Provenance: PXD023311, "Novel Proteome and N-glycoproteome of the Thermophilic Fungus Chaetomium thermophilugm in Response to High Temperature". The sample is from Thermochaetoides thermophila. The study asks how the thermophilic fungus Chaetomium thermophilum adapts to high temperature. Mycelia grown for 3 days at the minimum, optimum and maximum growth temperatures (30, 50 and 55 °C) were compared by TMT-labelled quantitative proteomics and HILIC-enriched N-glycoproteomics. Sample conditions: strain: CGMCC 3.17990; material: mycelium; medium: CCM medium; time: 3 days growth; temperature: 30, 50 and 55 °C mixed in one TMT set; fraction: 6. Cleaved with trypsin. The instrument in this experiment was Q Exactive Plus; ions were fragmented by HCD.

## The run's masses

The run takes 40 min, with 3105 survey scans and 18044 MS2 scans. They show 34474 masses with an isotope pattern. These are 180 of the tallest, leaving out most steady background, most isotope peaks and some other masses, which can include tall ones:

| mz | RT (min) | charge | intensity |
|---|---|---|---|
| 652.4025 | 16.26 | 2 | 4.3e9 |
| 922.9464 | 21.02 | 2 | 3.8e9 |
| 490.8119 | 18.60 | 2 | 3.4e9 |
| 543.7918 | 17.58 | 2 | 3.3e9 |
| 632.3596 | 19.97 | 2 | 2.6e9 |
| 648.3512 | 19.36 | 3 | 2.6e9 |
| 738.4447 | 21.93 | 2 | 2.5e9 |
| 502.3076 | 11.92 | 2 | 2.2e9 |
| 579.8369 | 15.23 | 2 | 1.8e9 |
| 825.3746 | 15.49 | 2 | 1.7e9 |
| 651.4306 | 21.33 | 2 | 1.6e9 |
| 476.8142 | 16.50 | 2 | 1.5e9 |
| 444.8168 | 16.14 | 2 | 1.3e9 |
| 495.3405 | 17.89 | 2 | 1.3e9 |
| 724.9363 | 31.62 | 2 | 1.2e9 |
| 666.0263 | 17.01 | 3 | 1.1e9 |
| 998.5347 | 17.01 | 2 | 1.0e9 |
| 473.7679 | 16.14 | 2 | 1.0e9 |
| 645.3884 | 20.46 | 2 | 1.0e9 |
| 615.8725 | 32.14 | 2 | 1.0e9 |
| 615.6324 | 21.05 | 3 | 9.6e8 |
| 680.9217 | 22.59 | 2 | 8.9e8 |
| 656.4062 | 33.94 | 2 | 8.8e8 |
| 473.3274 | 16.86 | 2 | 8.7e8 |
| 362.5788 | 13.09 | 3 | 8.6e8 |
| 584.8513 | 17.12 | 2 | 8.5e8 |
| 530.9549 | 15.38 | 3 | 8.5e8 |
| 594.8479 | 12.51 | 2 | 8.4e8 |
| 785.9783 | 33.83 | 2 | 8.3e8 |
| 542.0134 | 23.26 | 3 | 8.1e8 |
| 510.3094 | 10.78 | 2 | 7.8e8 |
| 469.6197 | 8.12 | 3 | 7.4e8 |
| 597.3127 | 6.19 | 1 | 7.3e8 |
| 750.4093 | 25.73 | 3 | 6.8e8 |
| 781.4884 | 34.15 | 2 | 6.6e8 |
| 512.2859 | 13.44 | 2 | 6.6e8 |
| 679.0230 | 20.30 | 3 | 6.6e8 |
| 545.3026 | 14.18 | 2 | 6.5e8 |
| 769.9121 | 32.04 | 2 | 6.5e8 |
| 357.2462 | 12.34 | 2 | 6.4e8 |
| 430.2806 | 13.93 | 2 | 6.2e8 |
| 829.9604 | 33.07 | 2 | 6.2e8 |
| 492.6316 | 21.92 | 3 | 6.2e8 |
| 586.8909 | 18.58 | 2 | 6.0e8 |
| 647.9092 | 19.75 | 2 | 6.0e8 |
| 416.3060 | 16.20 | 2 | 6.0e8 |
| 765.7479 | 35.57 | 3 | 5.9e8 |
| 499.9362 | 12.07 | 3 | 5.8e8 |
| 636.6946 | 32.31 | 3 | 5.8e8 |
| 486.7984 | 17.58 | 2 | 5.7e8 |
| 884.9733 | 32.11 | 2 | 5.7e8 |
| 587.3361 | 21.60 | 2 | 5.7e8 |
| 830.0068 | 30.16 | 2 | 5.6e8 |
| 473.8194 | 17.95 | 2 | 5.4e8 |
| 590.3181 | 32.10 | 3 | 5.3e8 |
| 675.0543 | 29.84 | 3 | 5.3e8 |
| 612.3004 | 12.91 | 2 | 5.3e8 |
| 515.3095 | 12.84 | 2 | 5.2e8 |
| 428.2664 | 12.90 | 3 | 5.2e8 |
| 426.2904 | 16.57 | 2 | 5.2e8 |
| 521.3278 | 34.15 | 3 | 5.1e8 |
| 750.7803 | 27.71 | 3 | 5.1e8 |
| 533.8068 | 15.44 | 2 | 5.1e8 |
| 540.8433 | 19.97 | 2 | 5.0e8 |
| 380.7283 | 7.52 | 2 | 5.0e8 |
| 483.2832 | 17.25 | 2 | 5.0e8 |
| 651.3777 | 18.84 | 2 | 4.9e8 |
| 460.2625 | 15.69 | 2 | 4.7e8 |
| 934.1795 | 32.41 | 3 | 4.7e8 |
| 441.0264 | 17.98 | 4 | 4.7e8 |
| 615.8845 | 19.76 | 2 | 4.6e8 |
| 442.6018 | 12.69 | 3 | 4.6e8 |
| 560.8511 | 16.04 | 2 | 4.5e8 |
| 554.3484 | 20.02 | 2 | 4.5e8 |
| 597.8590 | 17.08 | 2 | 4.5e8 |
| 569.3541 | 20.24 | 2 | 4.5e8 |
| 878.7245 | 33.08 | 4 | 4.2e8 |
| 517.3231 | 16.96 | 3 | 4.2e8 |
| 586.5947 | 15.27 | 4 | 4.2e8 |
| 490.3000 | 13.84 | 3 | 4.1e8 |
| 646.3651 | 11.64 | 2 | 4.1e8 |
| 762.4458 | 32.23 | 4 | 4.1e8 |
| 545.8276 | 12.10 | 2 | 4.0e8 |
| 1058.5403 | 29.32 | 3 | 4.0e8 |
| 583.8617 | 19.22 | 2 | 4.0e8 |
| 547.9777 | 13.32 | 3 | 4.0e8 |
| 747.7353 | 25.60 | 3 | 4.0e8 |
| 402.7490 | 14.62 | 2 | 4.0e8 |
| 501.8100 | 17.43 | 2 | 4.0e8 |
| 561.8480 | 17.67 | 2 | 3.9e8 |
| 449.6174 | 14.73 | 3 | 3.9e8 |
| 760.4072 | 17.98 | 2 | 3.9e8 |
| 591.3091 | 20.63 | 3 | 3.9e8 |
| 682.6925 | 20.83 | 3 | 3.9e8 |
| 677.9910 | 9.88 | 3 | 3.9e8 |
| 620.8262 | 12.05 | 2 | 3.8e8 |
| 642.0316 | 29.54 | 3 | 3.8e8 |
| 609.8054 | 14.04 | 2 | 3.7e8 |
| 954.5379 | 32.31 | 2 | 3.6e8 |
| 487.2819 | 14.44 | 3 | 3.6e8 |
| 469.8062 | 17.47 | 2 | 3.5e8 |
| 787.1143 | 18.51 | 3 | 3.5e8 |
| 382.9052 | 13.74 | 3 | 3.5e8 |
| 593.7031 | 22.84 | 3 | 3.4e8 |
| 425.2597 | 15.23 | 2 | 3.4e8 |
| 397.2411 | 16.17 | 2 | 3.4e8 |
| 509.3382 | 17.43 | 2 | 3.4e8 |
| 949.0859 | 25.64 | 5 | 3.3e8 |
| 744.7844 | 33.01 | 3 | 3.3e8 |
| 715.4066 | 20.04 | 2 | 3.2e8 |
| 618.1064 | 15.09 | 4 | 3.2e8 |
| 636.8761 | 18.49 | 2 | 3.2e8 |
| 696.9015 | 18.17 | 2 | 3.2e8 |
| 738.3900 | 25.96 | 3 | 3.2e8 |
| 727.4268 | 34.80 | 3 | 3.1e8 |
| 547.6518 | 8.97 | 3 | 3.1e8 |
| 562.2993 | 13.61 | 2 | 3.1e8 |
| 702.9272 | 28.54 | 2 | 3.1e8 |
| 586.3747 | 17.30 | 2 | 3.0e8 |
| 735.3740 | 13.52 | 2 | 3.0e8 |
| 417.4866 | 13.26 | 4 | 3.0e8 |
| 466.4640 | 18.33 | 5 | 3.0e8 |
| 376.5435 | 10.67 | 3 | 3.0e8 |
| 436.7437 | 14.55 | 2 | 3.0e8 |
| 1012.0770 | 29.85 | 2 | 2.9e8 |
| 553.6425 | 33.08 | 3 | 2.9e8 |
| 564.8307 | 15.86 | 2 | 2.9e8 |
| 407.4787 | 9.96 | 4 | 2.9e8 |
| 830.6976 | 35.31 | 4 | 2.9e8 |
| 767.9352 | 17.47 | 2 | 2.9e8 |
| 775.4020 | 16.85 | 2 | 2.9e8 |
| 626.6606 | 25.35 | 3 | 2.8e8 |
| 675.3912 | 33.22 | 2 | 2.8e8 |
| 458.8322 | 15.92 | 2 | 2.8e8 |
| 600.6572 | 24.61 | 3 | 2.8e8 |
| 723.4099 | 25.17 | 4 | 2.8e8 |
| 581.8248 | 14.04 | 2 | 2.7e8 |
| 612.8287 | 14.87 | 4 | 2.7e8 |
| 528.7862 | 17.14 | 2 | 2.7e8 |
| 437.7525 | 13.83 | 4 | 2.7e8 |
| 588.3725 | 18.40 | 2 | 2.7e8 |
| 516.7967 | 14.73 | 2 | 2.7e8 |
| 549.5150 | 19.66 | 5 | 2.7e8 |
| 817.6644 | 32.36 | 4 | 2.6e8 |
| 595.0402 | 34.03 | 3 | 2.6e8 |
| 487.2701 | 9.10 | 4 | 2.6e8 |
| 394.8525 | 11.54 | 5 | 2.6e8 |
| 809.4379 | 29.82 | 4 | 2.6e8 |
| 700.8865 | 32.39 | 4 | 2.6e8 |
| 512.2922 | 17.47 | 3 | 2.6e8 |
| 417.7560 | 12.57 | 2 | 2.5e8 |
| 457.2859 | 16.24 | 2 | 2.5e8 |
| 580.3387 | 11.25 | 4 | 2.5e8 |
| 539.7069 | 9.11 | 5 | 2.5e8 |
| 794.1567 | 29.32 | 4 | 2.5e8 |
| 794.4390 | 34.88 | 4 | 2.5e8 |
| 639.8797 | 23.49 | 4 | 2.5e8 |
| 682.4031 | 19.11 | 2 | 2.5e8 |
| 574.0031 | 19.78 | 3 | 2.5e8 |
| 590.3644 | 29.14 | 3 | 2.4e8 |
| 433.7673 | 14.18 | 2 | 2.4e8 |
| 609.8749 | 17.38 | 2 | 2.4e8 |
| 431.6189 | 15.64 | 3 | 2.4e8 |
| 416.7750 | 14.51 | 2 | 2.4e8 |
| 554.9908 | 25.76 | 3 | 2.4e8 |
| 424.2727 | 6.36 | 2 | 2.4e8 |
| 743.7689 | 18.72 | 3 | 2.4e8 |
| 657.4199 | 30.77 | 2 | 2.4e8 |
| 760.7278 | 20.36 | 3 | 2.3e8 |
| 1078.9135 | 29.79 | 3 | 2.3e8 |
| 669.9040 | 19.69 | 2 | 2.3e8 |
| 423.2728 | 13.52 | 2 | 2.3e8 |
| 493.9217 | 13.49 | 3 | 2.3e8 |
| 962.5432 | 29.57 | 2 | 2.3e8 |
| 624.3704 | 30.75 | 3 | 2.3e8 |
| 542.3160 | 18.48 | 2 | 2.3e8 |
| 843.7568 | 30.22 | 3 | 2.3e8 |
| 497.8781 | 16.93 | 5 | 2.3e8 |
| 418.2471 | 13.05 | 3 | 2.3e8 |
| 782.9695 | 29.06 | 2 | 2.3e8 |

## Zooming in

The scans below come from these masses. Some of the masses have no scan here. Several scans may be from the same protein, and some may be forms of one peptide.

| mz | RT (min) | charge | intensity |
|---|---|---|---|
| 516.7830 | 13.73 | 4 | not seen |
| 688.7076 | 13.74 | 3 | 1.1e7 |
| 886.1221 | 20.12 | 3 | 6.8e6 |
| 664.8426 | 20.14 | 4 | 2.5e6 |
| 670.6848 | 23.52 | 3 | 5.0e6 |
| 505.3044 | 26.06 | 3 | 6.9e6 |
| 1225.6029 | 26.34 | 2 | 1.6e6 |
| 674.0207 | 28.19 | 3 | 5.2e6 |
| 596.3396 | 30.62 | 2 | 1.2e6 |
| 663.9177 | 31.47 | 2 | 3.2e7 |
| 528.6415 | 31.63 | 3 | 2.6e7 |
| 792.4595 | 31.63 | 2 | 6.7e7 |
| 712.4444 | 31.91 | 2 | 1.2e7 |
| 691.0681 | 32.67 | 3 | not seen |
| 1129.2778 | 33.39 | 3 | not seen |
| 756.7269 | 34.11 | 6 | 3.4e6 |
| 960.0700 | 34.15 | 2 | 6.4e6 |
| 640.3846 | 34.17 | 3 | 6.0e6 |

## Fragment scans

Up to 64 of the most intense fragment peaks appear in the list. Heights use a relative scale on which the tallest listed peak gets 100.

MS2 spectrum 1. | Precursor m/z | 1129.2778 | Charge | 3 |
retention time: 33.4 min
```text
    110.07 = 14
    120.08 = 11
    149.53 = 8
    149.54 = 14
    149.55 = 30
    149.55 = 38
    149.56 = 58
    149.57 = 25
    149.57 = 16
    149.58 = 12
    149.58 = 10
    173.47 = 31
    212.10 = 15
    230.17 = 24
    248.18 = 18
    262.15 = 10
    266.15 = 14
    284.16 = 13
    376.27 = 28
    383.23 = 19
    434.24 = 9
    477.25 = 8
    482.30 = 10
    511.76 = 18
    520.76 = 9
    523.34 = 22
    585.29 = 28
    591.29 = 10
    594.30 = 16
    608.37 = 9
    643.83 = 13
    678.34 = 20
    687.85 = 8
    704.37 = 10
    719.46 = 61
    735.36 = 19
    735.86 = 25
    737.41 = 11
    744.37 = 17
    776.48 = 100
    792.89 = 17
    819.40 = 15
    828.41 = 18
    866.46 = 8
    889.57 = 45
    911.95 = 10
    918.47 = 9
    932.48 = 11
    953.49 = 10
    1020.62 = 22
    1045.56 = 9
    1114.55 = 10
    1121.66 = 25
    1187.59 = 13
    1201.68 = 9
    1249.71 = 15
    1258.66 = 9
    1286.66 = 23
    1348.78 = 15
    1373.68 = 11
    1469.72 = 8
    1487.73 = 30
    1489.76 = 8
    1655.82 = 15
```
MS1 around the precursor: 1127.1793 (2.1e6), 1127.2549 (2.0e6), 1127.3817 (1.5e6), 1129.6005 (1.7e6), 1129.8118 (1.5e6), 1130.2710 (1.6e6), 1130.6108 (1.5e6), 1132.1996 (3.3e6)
Putative peptide: [TMT6plex]-QLHEESSFVSNPAPSVVVQTMLGPVFK[TMT6plex]
Chance of being right: 0.99
Peak labels: imm. H (110.07) | imm. F (120.08) | int(NP) (212.10) | tag ion (230.17) | int(PAP) (266.15) | int(PSV) (284.16) | y1 (376.27) | int(PSVV) (383.23) | b6 2+ (477.25) | int(PSVVV) (482.30) | b7-H2O 2+ (511.76) | b7 2+ (520.76) | y2 (523.34) | b8-H2O 2+ (585.29) | b8 2+ (594.30) | b3 (608.37) | b9 2+ (643.83) | b10-H2O 2+ (678.34) | y4 (719.46) | b11-H2O 2+ (735.36) | b11-NH3 2+ (735.86) | b4 (737.41) | b11 2+ (744.37) | y5 (776.48) | b12 2+ (792.89) | b13 2+ (828.41) | b5 (866.46) | y6 (889.57) | b15-NH3 2+ (911.95) | b6 (953.49) | y7 (1020.62) | y8 (1121.66) | b8 (1187.59) | y9 (1249.71) | a9 (1258.66) | b9 (1286.66) | y10 (1348.78) | b10 (1373.68) | b11-H2O (1469.72) | b11 (1487.73) | b13 (1655.82)

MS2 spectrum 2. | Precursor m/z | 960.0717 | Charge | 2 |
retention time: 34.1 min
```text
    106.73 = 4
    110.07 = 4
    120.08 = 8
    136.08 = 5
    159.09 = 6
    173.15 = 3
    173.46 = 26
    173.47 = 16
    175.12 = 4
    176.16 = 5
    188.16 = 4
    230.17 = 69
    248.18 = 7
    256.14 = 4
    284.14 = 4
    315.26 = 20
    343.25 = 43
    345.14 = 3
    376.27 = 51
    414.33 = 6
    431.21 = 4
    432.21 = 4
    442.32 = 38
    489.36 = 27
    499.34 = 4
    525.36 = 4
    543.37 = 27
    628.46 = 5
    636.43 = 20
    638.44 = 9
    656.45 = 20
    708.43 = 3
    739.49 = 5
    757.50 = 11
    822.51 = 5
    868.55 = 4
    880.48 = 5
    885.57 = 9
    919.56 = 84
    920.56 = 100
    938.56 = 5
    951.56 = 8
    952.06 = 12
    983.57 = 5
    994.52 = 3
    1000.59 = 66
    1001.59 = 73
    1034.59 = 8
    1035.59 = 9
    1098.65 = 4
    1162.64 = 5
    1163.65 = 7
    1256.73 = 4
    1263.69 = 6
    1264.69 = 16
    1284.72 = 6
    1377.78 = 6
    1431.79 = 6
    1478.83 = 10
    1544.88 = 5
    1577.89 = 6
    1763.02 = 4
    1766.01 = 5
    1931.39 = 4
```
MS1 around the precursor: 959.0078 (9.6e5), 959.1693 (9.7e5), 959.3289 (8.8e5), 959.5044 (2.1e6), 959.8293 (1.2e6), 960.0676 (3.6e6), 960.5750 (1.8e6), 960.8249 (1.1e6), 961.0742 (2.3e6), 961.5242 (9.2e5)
Putative peptide: [TMT6plex]-LVTLTQDPWFIK[TMT6plex]
Chance of being right: 0.99
Peak labels: imm. F (120.08) | imm. W (159.09) | tag ion (230.17) | int(PW-CO) (256.14) | int(PW) (284.14) | a1 (315.26) | b1 (343.25) | int(TQD) (345.14) | y1 (376.27) | a2 (414.33) | int(PWF) (431.21) | b2 (442.32) | y2 (489.36) | b3-H2O (525.36) | b3 (543.37) | a4 (628.46) | y3 (636.43) | b4-H2O (638.44) | b4 (656.45) | b5-H2O (739.49) | b5 (757.50) | y4 (822.51) | b6 (885.57) | y5 (919.56) | p-NH3 2+ (951.56) | p-NH3 2+ M+1 (952.06) | b7 (1000.59) | b7 M+1 (1001.59) | y6 (1034.59) | y6 M+1 (1035.59) | y7 (1162.64) | y8 (1263.69)

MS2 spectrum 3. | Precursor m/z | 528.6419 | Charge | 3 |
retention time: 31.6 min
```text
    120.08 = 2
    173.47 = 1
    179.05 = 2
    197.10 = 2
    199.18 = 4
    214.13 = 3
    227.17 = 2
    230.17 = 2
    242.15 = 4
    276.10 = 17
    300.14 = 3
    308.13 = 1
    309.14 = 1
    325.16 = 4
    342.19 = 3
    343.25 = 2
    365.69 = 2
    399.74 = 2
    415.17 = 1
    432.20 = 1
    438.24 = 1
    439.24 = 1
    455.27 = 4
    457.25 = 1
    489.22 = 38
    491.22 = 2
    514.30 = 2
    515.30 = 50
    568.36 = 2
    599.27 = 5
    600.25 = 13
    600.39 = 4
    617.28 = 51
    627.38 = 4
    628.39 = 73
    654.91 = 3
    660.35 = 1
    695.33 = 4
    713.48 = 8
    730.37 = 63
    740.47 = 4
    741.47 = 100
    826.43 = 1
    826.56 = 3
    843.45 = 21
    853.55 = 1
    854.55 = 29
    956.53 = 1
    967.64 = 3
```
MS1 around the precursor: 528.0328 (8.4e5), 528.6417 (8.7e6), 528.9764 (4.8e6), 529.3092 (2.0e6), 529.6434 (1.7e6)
Putative peptide: [TMT6plex]-LGDILILQGRPC[Carbamidomethyl]
Chance of being right: 0.99
Peak labels: y1 (179.05) | int(IL-CO) (199.18) | int(GR) (214.13) | int(IL) (227.17) | tag ion (230.17) | int(LQ) (242.15) | y2 (276.10) | y5 2+ (309.14) | int(QGR) (342.19) | b1 (343.25) | y6 2+ (365.69) | y3-NH3 (415.17) | y3 (432.20) | int(QGRP) (439.24) | int(LQGR) (455.27) | y4 (489.22) | b3 (515.30) | y5-NH3 (600.25) | a4 (600.39) | y5 (617.28) | b4 (628.39) | b10 2+ (654.91) | a5 (713.48) | y6 (730.37) | b5 (741.47) | y7-NH3 (826.43) | a6 (826.56) | y7 (843.45) | b6 (854.55) | y8 (956.53) | b7 (967.64)

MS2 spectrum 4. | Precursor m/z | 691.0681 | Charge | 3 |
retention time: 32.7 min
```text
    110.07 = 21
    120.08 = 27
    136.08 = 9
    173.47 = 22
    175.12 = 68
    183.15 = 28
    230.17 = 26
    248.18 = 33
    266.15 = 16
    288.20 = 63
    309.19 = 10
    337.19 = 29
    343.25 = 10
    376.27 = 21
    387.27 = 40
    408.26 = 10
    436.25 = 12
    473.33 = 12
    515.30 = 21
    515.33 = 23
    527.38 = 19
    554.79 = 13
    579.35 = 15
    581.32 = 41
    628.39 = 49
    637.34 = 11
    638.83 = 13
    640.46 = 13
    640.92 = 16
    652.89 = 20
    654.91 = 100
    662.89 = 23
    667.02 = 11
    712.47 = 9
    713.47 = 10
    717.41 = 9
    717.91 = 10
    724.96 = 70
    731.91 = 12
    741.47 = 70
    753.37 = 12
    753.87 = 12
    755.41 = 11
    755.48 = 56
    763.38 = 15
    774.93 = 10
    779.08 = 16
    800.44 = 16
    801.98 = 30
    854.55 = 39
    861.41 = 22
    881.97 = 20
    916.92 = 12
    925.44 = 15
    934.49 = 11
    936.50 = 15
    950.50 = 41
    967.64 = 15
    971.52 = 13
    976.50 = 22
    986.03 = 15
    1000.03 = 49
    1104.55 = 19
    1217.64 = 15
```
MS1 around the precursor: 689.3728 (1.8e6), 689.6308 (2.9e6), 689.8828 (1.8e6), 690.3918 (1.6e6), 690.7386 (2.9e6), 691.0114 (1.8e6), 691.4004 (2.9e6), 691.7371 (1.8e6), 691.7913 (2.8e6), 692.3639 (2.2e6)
Against scan 3, the neutral mass is about 487.28 Da heavier. Recurring here: that scan's b1, b3, b4, b5, b6, b7 and b10 2+. Shifted by that mass: that scan's y2 to 763.38 (y6 here), y4 to 976.50 (y8 here), y5 to 1104.55 (y9 here), y6 to 1217.64 (y10 here).
Putative peptide: [TMT6plex]-LGDILILQGRPC[Trioxidation]QVIR
Chance of being right: 0.85
Not ruled out: another sequence or form, probability 0.15
Peak labels: y1 (175.12) | tag ion (230.17) | y2 (288.20) | b1 (343.25) | y3 (387.27) | b3 (515.30) | y4 (515.33) | b4 (628.39) | b10 2+ (654.91) | a5 (713.47) | b5 (741.47) | y6 (763.38) | b6 (854.55) | b7 (967.64) | y8 (976.50) | y9 (1104.55) | y10 (1217.64)

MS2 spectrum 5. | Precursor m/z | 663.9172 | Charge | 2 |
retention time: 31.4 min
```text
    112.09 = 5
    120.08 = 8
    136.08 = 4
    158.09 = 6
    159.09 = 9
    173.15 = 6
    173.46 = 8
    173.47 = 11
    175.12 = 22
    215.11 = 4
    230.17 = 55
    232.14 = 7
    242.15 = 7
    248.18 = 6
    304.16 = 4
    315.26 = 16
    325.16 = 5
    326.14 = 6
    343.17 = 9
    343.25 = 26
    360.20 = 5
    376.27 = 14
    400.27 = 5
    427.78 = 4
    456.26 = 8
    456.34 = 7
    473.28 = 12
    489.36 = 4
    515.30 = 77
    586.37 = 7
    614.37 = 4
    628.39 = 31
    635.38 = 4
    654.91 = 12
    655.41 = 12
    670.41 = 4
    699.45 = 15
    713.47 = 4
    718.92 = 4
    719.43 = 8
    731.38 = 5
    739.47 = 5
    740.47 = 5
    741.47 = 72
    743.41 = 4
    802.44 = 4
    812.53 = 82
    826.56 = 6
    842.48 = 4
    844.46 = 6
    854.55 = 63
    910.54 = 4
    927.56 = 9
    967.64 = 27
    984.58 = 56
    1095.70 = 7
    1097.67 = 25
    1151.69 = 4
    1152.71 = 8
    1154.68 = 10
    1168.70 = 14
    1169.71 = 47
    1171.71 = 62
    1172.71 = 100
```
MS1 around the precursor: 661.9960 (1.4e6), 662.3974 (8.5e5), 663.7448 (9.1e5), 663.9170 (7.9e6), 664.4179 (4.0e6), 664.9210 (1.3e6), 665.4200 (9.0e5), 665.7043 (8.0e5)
Against scan 3, the neutral mass is about 257.08 Da lighter. The peaks in common include scan 3's b1, b3, b4, b5, b6 and b7. Shifted by that mass: that scan's y3 to 175.12 (y1 here), y4 to 232.14 (y2 here), y5 to 360.20 (y3 here), y6 to 473.28 (y4 here), y7 to 586.37 (y5 here).
Putative peptide: [TMT6plex]-LGDILILQGR
Chance of being right: 0.99
Peak labels: imm. R-NH3 (112.09) | y1-NH3 (158.09) | y1 (175.12) | y2-NH3 (215.11) | tag ion (230.17) | y2 (232.14) | int(LQ) (242.15) | a1 (315.26) | y3-NH3 (343.17) | b1 (343.25) | y3 (360.20) | b2 (400.27) | y4-NH3 (456.26) | y4 (473.28) | b3 (515.30) | y5 (586.37) | b4 (628.39) | p-H2O 2+ (654.91) | p-H2O 2+ M+1 (655.41) | y6 (699.45) | a5 (713.47) | b5 (741.47) | y7 (812.53) | a6 (826.56) | b6 (854.55) | y8-NH3 (910.54) | y8 (927.56) | b7 (967.64) | y9 (984.58) | b8 (1095.70) | b9 (1152.71)

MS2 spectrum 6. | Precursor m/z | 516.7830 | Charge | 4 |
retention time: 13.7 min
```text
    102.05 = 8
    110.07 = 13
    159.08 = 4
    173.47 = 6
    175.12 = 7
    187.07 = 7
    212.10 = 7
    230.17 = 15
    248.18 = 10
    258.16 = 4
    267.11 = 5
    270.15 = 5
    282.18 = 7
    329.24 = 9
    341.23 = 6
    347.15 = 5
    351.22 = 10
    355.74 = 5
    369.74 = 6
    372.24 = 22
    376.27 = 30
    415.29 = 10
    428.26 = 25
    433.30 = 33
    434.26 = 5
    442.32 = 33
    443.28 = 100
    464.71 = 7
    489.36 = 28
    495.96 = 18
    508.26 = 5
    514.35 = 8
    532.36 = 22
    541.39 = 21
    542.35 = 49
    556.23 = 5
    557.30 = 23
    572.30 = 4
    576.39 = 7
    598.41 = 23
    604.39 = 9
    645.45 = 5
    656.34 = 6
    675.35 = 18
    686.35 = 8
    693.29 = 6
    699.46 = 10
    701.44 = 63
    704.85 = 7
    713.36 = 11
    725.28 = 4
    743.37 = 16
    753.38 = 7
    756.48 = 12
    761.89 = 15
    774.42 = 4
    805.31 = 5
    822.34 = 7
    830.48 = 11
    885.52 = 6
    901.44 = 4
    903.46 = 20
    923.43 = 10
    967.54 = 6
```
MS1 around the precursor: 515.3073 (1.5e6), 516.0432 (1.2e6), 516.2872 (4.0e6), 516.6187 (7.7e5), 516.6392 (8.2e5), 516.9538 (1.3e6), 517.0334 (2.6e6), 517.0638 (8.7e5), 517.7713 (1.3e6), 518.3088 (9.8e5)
Putative peptide: [TMT6plex]-AAAVPNTNEHEPDLK[TMT6plex]
Chance of being right: 0.99
Peak labels: imm. E (102.05) | imm. H (110.07) | int(PN) (212.10) | tag ion (230.17) | int(EH) (267.11) | y4 2+ (351.22) | b2 (372.24) | y1 (376.27) | a3 (415.29) | b3 (443.28) | y2 (489.36) | y11 3+ (508.26) | a4 (514.35) | b4 (542.35) | int(PNTNE) (556.23) | y3 (604.39) | y9 2+ (656.34) | int(PNTNEH) (693.29) | y4 (701.44) | y10-NH3 2+ (704.85) | y10 2+ (713.36) | y11-NH3 2+ (753.38) | y11 2+ (761.89) | y5 (830.48) | y6 (967.54)

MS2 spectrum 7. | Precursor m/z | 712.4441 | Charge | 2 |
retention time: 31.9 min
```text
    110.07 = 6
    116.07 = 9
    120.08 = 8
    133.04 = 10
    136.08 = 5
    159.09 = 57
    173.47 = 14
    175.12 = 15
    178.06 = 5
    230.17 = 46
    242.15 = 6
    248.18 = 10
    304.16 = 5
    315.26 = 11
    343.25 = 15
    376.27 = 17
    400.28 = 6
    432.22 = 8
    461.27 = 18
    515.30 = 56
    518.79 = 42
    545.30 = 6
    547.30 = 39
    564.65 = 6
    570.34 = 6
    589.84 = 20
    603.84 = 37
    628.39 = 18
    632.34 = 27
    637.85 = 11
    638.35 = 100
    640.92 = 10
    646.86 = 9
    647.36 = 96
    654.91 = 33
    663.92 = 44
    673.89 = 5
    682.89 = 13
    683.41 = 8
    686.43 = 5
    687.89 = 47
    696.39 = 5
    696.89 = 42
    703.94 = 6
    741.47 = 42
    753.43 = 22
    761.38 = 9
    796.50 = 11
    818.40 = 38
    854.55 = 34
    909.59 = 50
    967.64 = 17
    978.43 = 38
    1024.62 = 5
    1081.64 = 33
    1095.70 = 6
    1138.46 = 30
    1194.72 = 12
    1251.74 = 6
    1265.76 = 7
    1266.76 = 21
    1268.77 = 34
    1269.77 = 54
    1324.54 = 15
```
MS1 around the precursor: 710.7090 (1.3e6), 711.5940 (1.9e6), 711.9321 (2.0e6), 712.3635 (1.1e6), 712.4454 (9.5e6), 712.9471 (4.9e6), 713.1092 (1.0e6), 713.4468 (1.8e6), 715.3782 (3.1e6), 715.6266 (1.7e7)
Relative to scan 5, this peptide measures about 97.05 Da heavier. The peaks in common include scan 5's b1, b2, b3, b4, b5, b6, b7 and b8. Moved by the same mass: scan 5's y4 to 570.34 (y5 here), y6 to 796.50 (y7 here), y7 to 909.59 (y8 here), y8 to 1024.62 (y9 here), y9 to 1081.64 (y10 here).
Putative peptide: [TMT6plex]-LGDILILQGRP
Chance of being right: 0.99
Peak labels: y1 (116.07) | tag ion (230.17) | a1 (315.26) | b1 (343.25) | b2 (400.28) | b3 (515.30) | y5 (570.34) | b4 (628.39) | b10 2+ (654.91) | b5 (741.47) | y7 (796.50) | b6 (854.55) | y8 (909.59) | b7 (967.64) | y9 (1024.62) | y10 (1081.64) | b8 (1095.70)

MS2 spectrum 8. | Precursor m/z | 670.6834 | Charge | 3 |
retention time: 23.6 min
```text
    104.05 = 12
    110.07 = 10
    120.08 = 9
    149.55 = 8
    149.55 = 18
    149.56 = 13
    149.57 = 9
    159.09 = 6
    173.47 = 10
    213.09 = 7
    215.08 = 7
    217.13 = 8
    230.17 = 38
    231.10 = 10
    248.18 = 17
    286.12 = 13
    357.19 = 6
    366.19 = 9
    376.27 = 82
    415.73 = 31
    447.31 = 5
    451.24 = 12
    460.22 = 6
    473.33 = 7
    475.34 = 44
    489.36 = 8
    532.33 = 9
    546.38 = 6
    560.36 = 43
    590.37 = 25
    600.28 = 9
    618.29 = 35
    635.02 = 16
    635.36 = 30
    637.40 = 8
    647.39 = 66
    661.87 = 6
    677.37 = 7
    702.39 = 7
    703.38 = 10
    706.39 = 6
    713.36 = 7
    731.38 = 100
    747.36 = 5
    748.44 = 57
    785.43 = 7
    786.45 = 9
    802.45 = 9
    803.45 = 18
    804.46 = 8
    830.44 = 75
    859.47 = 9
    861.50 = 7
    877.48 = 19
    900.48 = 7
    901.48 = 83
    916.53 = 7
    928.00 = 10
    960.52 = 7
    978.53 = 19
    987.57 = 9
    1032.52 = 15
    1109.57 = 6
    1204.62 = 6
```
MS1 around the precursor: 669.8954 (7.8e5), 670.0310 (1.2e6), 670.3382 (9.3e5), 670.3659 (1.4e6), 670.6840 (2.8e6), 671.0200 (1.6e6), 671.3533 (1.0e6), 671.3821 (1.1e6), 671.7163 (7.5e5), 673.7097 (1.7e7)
Putative peptide: [TMT6plex]-DDGTIVAMTETGDVK[TMT6plex]
Chance of being right: 0.99
Peak labels: imm. M (104.05) | int(TE-H2O) (213.09) | tag ion (230.17) | int(TE) (231.10) | y1 (376.27) | b2 (460.22) | y2 (475.34) | y3 (590.37) | b4-H2O (600.28) | b4 (618.29) | y4 (647.39) | a5 (703.38) | b5-H2O (713.36) | b5 (731.38) | y5 (748.44) | a6 (802.45) | b6 (830.44) | y6-H2O (859.47) | y6 (877.48) | b7 (901.48) | y7-H2O (960.52) | y7 (978.53) | b8 (1032.52) | y8 (1109.57)
Probably mixed in: [TMT6plex]-GITSNTLAC[Carbamidomethyl]GPFPSK[TMT6plex], 3+, precursor 670.04. Ions: y3 (560.36) | b5 (702.39) | b6 (803.45) | y6 (861.50) | b7 (916.53) | b8 (987.57) | b10 (1204.62)

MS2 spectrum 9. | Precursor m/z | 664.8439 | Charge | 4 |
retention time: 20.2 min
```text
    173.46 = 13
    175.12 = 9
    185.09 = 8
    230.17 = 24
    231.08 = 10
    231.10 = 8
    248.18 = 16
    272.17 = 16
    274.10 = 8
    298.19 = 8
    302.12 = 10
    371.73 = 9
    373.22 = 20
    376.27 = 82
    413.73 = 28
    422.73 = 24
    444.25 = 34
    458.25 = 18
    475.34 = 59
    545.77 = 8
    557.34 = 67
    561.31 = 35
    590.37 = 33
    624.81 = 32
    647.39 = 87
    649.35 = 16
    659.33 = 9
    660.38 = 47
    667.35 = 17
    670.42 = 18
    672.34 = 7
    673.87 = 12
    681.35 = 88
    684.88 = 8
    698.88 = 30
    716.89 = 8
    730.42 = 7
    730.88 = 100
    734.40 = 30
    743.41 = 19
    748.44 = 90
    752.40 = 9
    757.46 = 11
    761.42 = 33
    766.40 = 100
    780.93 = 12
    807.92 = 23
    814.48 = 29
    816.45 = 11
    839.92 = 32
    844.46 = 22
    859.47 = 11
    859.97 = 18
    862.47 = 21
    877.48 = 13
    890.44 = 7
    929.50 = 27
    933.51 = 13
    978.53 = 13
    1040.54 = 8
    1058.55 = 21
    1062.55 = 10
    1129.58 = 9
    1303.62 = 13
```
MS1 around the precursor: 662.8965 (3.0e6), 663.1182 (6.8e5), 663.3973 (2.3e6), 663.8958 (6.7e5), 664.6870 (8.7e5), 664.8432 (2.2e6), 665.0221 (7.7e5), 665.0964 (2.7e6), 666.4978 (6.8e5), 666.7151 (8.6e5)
Relative to scan 8, this peptide measures about 646.32 Da heavier. Recurring here: scan 8's y1, y2, y3, y4, y5, y6 and y7.
Putative peptide: [TMT6plex]-VLDM[Oxidation]RDDGTIVAM[Oxidation]TETGDVK[TMT6plex]
Chance of being right: 0.99
Peak labels: tag ion (230.17) | int(TE) (231.10) | int(DGT) (274.10) | y1 (376.27) | y2 (475.34) | b7 2+ (545.77) | b3 (557.34) | y3 (590.37) | b9 2+ (624.81) | y4 (647.39) | b10-H2O 2+ (672.34) | b10 2+ (681.35) | y5-H2O (730.42) | b11 2+ (730.88) | y5 (748.44) | b12 2+ (766.40) | b13 2+ (839.92) | y6-H2O (859.47) | y6 (877.48) | b14 2+ (890.44) | y7 (978.53)
Probably mixed in: [TMT6plex]-TTEVTTAEDGSLIATPR, 3+, precursor 664.35. Ions: y1 (175.12) | y2 (272.17) | y3 (373.22) | y4 (444.25) | b3 (561.31) | b4 (660.38) | y6 (670.42) | y7 (757.46) | b5 (761.42) | y8 (814.48) | b6 (862.47) | y9 (929.50) | b7 (933.51) | y10 (1058.55) | b8 (1062.55) | y11 (1129.58)

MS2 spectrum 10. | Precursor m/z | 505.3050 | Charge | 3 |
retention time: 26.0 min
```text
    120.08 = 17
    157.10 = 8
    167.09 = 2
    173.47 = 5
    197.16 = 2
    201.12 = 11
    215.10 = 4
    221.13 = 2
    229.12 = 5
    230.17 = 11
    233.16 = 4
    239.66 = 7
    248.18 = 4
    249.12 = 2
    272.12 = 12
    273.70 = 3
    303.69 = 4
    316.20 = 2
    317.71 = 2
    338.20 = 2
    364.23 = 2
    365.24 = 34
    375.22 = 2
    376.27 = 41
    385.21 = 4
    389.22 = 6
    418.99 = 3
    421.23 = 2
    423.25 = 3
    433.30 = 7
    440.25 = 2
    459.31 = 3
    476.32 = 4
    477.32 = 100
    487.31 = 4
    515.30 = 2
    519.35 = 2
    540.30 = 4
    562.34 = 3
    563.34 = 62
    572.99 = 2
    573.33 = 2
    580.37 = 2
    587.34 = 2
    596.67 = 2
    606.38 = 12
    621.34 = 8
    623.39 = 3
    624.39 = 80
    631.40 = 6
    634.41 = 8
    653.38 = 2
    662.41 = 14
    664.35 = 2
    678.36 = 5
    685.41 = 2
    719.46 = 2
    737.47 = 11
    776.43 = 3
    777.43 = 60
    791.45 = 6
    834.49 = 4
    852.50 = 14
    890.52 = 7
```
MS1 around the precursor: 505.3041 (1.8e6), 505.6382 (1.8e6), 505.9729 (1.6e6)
Putative peptide: [TMT6plex]-YLGVDLFTK[TMT6plex]
Chance of being right: 0.99
Peak labels: imm. F (120.08) | int(GV) (157.10) | int(DL-CO) (201.12) | int(VD) (215.10) | int(FT-CO) (221.13) | int(DL) (229.12) | tag ion (230.17) | int(FT) (249.12) | int(GVD) (272.12) | y3-H2O 2+ (303.69) | a1 (365.24) | y1 (376.27) | int(LGVD) (385.21) | y2-H2O (459.31) | y2 (477.32) | b3 (563.34) | y3-H2O (606.38) | y3 (624.39) | a4 (634.41) | b4 (662.41) | y4-H2O (719.46) | y4 (737.47) | b5 (777.43) | y5-H2O (834.49) | y5 (852.50) | b6 (890.52)

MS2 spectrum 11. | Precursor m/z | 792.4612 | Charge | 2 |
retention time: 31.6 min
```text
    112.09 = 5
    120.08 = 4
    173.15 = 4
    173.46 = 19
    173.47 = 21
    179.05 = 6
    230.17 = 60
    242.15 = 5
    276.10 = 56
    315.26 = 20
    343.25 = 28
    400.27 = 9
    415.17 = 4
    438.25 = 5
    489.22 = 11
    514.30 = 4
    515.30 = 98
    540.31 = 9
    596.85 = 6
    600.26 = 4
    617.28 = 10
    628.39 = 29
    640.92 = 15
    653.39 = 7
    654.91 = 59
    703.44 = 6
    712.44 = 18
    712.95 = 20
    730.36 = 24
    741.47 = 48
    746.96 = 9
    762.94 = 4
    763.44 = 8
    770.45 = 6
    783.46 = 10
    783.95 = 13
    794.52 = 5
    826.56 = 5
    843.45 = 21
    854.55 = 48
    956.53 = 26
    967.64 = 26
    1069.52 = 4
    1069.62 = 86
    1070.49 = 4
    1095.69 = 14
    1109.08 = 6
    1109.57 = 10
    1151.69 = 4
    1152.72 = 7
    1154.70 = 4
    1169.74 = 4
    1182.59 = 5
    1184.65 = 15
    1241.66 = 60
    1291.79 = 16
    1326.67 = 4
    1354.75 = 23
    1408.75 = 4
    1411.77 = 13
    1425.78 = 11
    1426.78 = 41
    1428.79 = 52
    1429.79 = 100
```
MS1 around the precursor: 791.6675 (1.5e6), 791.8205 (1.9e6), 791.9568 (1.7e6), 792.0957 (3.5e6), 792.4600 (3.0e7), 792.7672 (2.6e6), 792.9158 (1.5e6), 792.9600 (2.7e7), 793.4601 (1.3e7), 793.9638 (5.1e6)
Same neutral mass as scan 3, in a different charge state and at about the same time. Recurring here: scan 3's b10 2+, y1, y2, y4, y5, y6, y7 and y8.
Putative peptide: [TMT6plex]-LGDILILQGRPC[Carbamidomethyl]
Chance of being right: 0.99
Peak labels: imm. R-NH3 (112.09) | y1 (179.05) | tag ion (230.17) | int(LQ) (242.15) | y2 (276.10) | a1 (315.26) | b1 (343.25) | b2 (400.27) | y3-NH3 (415.17) | y4 (489.22) | b3 (515.30) | y5-NH3 (600.26) | y5 (617.28) | b4 (628.39) | b10 2+ (654.91) | b11 2+ (703.44) | y6 (730.36) | b5 (741.47) | p-H2O 2+ (783.46) | p-H2O 2+ M+1 (783.95) | a6 (826.56) | y7 (843.45) | b6 (854.55) | y8 (956.53) | b7 (967.64) | y9 (1069.62) | b8 (1095.69) | b9 (1152.72) | y10 (1184.65) | y11 (1241.66) | b10-NH3 (1291.79)

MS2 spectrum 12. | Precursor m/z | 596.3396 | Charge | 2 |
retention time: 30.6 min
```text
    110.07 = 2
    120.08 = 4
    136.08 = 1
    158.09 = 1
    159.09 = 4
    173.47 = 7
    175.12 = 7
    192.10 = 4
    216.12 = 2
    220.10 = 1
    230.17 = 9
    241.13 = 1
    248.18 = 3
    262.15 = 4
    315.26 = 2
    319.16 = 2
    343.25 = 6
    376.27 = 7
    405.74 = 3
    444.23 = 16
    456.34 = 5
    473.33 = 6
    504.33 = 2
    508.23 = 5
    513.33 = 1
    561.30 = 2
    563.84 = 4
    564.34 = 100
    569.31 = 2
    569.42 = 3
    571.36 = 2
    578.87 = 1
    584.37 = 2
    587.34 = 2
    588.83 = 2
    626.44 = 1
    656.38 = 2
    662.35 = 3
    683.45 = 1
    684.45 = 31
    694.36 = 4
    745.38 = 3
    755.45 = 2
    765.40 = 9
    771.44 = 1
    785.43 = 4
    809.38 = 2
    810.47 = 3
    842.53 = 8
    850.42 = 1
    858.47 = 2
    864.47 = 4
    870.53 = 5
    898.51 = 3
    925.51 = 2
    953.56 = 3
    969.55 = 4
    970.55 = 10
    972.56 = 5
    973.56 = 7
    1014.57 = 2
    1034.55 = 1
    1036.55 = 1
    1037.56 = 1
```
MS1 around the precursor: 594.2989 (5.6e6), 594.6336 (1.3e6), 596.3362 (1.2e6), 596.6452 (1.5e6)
Putative peptide: [TMT6plex]-LLLDWM[Oxidation]R
Chance of being right: 0.99
Peak labels: y1-NH3 (158.09) | imm. W (159.09) | y1 (175.12) | tag ion (230.17) | a1 (315.26) | b1 (343.25) | y3-CH4SO (444.23) | b2 (456.34) | y3 (508.23) | p-CH4SO 2+ (564.34) | b3 (569.42) | p-H2O 2+ (587.34) | b4 (684.45) | y6-CH4SO (785.43) | a5 (842.53) | b5 (870.53) | b6-CH4SO (953.56)

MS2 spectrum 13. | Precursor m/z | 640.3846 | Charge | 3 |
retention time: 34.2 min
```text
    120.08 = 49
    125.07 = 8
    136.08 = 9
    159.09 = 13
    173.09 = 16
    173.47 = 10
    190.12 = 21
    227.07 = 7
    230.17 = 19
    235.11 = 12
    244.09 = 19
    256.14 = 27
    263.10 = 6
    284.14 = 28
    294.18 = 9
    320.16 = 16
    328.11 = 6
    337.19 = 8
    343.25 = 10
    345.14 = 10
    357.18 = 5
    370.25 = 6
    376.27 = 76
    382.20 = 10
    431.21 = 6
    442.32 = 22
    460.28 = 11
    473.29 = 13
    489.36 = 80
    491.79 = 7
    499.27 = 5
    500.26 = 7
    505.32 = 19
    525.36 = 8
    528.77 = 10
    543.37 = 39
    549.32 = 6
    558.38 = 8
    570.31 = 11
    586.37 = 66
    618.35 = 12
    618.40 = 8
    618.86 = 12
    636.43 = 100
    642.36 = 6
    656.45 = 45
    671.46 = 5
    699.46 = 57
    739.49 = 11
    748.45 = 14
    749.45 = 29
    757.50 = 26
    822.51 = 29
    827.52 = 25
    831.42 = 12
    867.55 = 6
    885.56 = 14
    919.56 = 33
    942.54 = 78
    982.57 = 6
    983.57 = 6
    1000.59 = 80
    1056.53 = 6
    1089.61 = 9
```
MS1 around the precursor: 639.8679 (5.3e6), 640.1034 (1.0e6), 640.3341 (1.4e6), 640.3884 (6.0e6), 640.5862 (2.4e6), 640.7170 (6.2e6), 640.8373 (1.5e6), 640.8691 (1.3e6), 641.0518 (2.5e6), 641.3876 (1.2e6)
The same neutral mass as scan 2, in a different charge state and at about the same time. Recurring here: that scan's b5, b6, b7, y1, y2, y3, y4 and y5.
Putative peptide: [TMT6plex]-LVTLTQDPWFIK[TMT6plex]
Chance of being right: 0.99
Peak labels: imm. F (120.08) | imm. W (159.09) | tag ion (230.17) | int(QD) (244.09) | int(PW-CO) (256.14) | int(PW) (284.14) | b1 (343.25) | int(TQD) (345.14) | y1 (376.27) | int(PWF) (431.21) | b2 (442.32) | y5 2+ (460.28) | y2 (489.36) | b3-H2O (525.36) | b3 (543.37) | y3 (636.43) | b4 (656.45) | b5-H2O (739.49) | b5 (757.50) | y4 (822.51) | b6-H2O (867.55) | b6 (885.56) | y5 (919.56) | b7-H2O (982.57) | b7-NH3 (983.57) | b7 (1000.59)

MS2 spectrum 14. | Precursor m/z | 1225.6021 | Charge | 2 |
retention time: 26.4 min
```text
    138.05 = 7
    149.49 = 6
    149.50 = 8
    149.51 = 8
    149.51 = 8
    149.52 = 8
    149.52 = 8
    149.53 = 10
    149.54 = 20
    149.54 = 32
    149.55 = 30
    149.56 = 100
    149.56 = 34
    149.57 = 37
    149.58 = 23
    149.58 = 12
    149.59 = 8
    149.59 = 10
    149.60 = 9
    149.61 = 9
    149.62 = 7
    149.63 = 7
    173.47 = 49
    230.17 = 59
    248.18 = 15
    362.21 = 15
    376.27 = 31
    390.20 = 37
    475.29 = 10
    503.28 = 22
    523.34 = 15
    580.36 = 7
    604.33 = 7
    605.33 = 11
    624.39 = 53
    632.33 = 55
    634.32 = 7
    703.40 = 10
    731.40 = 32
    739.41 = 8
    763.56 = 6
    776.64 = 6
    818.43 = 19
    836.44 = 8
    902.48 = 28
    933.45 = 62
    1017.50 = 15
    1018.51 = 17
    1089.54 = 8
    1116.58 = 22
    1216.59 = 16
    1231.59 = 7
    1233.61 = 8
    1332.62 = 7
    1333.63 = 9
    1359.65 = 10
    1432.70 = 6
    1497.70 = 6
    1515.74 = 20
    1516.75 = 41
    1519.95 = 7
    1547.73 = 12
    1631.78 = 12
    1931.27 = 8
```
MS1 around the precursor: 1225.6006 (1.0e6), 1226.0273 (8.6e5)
Putative peptide: [TMT6plex]-C[Carbamidomethyl]IEVSN[Deamidated]GVQDVDYDTFK[TMT6plex] via the M+2 peak
Chance of being right: 0.90
Peak labels: tag ion (230.17) | a1 (362.21) | y1 (376.27) | b1 (390.20) | a2 (475.29) | b2 (503.28) | y2 (523.34) | a3 (604.33) | a3 M+1 (605.33) | y3 (624.39) | b3 (632.33) | a4 (703.40) | b4 (731.40) | y4 (739.41) | b5 (818.43) | y5 (902.48) | b6 (933.45) | y6 (1017.50) | y6 M+1 (1018.51) | b8 (1089.54) | y7 (1116.58) | y8 (1231.59) | b10 (1332.62) | y9 (1359.65) | y11 (1515.74) | y11 M+1 (1516.75)

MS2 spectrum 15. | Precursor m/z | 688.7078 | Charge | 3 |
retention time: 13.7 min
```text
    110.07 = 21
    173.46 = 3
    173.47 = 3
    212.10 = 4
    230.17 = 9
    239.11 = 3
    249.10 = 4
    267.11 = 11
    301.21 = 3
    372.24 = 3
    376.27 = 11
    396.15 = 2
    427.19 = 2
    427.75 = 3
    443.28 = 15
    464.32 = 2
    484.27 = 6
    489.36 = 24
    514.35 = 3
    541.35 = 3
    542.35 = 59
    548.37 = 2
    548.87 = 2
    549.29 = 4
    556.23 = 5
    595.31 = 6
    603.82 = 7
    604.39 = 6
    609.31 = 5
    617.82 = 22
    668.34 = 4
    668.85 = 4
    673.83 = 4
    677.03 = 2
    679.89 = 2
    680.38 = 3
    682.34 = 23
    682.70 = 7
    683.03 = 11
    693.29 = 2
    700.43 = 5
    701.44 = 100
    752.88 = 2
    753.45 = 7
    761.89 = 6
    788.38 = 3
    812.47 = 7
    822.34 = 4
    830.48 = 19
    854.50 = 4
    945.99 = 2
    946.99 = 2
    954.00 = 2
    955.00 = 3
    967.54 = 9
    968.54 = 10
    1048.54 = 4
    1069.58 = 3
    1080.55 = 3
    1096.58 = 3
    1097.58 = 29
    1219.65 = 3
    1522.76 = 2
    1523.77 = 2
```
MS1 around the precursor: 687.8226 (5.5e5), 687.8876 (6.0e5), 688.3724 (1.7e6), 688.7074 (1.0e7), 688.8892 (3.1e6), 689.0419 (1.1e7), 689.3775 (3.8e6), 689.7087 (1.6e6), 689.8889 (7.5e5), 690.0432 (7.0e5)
The same neutral mass as scan 6, at another charge and at about the same time. Shared peaks include scan 6's b4, y1, y2, y3, y4, y5, y6 and y11 2+.
Putative peptide: [TMT6plex]-AAAVPNTNEHEPDLK[TMT6plex]
Chance of being right: 0.99
Peak labels: imm. H (110.07) | int(PN) (212.10) | tag ion (230.17) | int(EH-CO) (239.11) | int(EH-H2O) (249.10) | int(EH) (267.11) | b1 (301.21) | b2 (372.24) | y1 (376.27) | int(EHE) (396.15) | int(PNTN) (427.19) | b3 (443.28) | y6 2+ (484.27) | y2 (489.36) | a4 (514.35) | b4 (542.35) | int(PNTNE) (556.23) | y3 (604.39) | b10-NH3 2+ (609.31) | b10 2+ (617.82) | b11-NH3 2+ (673.83) | b11 2+ (682.34) | p-H2O 3+ (682.70) | p-NH3 3+ (683.03) | int(PNTNEH) (693.29) | y4 (701.44) | y11-H2O 2+ (752.88) | b6 (753.45) | y11 2+ (761.89) | b13 2+ (788.38) | y5-H2O (812.47) | y5 (830.48) | b7 (854.50) | y6 (967.54) | b8 (968.54) | a9 (1069.58) | b9-NH3 (1080.55) | y7 (1096.58) | b9 (1097.58) | y11 (1522.76) | y11 M+1 (1523.77)

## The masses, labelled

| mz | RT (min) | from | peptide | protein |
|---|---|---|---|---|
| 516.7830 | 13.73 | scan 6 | [TMT6plex]-AAAVPNTNEHEPDLK[TMT6plex] | Thioredoxin domain-containing protein (G0S8L0) |
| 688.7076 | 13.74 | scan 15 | [TMT6plex]-AAAVPNTNEHEPDLK[TMT6plex] | Thioredoxin domain-containing protein (G0S8L0) |
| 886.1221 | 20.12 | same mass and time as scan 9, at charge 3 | [TMT6plex]-VLDM[Oxidation]RDDGTIVAM[Oxidation]TETGDVK[TMT6plex] | Putative woronin body protein (G0S1L2) |
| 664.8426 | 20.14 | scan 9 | [TMT6plex]-VLDM[Oxidation]RDDGTIVAM[Oxidation]TETGDVK[TMT6plex] | Putative woronin body protein (G0S1L2) |
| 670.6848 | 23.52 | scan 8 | [TMT6plex]-DDGTIVAMTETGDVK[TMT6plex] | Putative woronin body protein (G0S1L2) |
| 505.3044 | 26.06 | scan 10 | [TMT6plex]-YLGVDLFTK[TMT6plex] | Putative woronin body protein (G0S1L2) |
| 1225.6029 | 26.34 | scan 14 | [TMT6plex]-C[Carbamidomethyl]IEVSN[Deamidated]GVQDVDYDTFK[TMT6plex] via the M+2 peak | Thioredoxin domain-containing protein (G0S8L0) |
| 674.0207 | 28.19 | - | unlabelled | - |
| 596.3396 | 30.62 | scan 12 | [TMT6plex]-LLLDWM[Oxidation]R | Thioredoxin domain-containing protein (G0S8L0) |
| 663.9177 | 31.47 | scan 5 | [TMT6plex]-LGDILILQGR | Putative woronin body protein (G0S1L2) |
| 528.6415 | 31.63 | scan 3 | [TMT6plex]-LGDILILQGRPC[Carbamidomethyl] | Putative woronin body protein (G0S1L2) |
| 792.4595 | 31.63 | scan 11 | [TMT6plex]-LGDILILQGRPC[Carbamidomethyl] | Putative woronin body protein (G0S1L2) |
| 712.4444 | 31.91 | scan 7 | [TMT6plex]-LGDILILQGRP | Putative woronin body protein (G0S1L2) |
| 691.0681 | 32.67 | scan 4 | [TMT6plex]-LGDILILQGRPC[Trioxidation]QVIR | Putative woronin body protein (G0S1L2) |
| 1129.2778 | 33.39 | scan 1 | [TMT6plex]-QLHEESSFVSNPAPSVVVQTMLGPVFK[TMT6plex] | Putative woronin body protein (G0S1L2) |
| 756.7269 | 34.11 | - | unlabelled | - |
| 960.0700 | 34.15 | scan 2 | [TMT6plex]-LVTLTQDPWFIK[TMT6plex] | Thioredoxin domain-containing protein (G0S8L0) |
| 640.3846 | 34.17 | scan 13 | [TMT6plex]-LVTLTQDPWFIK[TMT6plex] | Thioredoxin domain-containing protein (G0S8L0) |

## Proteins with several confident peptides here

- Scans 1, 3, 4, 5, 7, 8, 9, 10 and 11: 8 peptides of Putative woronin body protein (CTHT_0014000, G0S1L2, Chaetomium thermophilum). These scans cover residues 392-407, 419-454 and 458-477 of its 527 residues.
- Scans 2, 6, 12, 13, 14 and 15: 4 peptides of Thioredoxin domain-containing protein (CTHT_0038460, G0S8L0, Chaetomium thermophilum). These scans cover residues 197-211, 303-314, 393-409 and 492-498 of its 750 residues.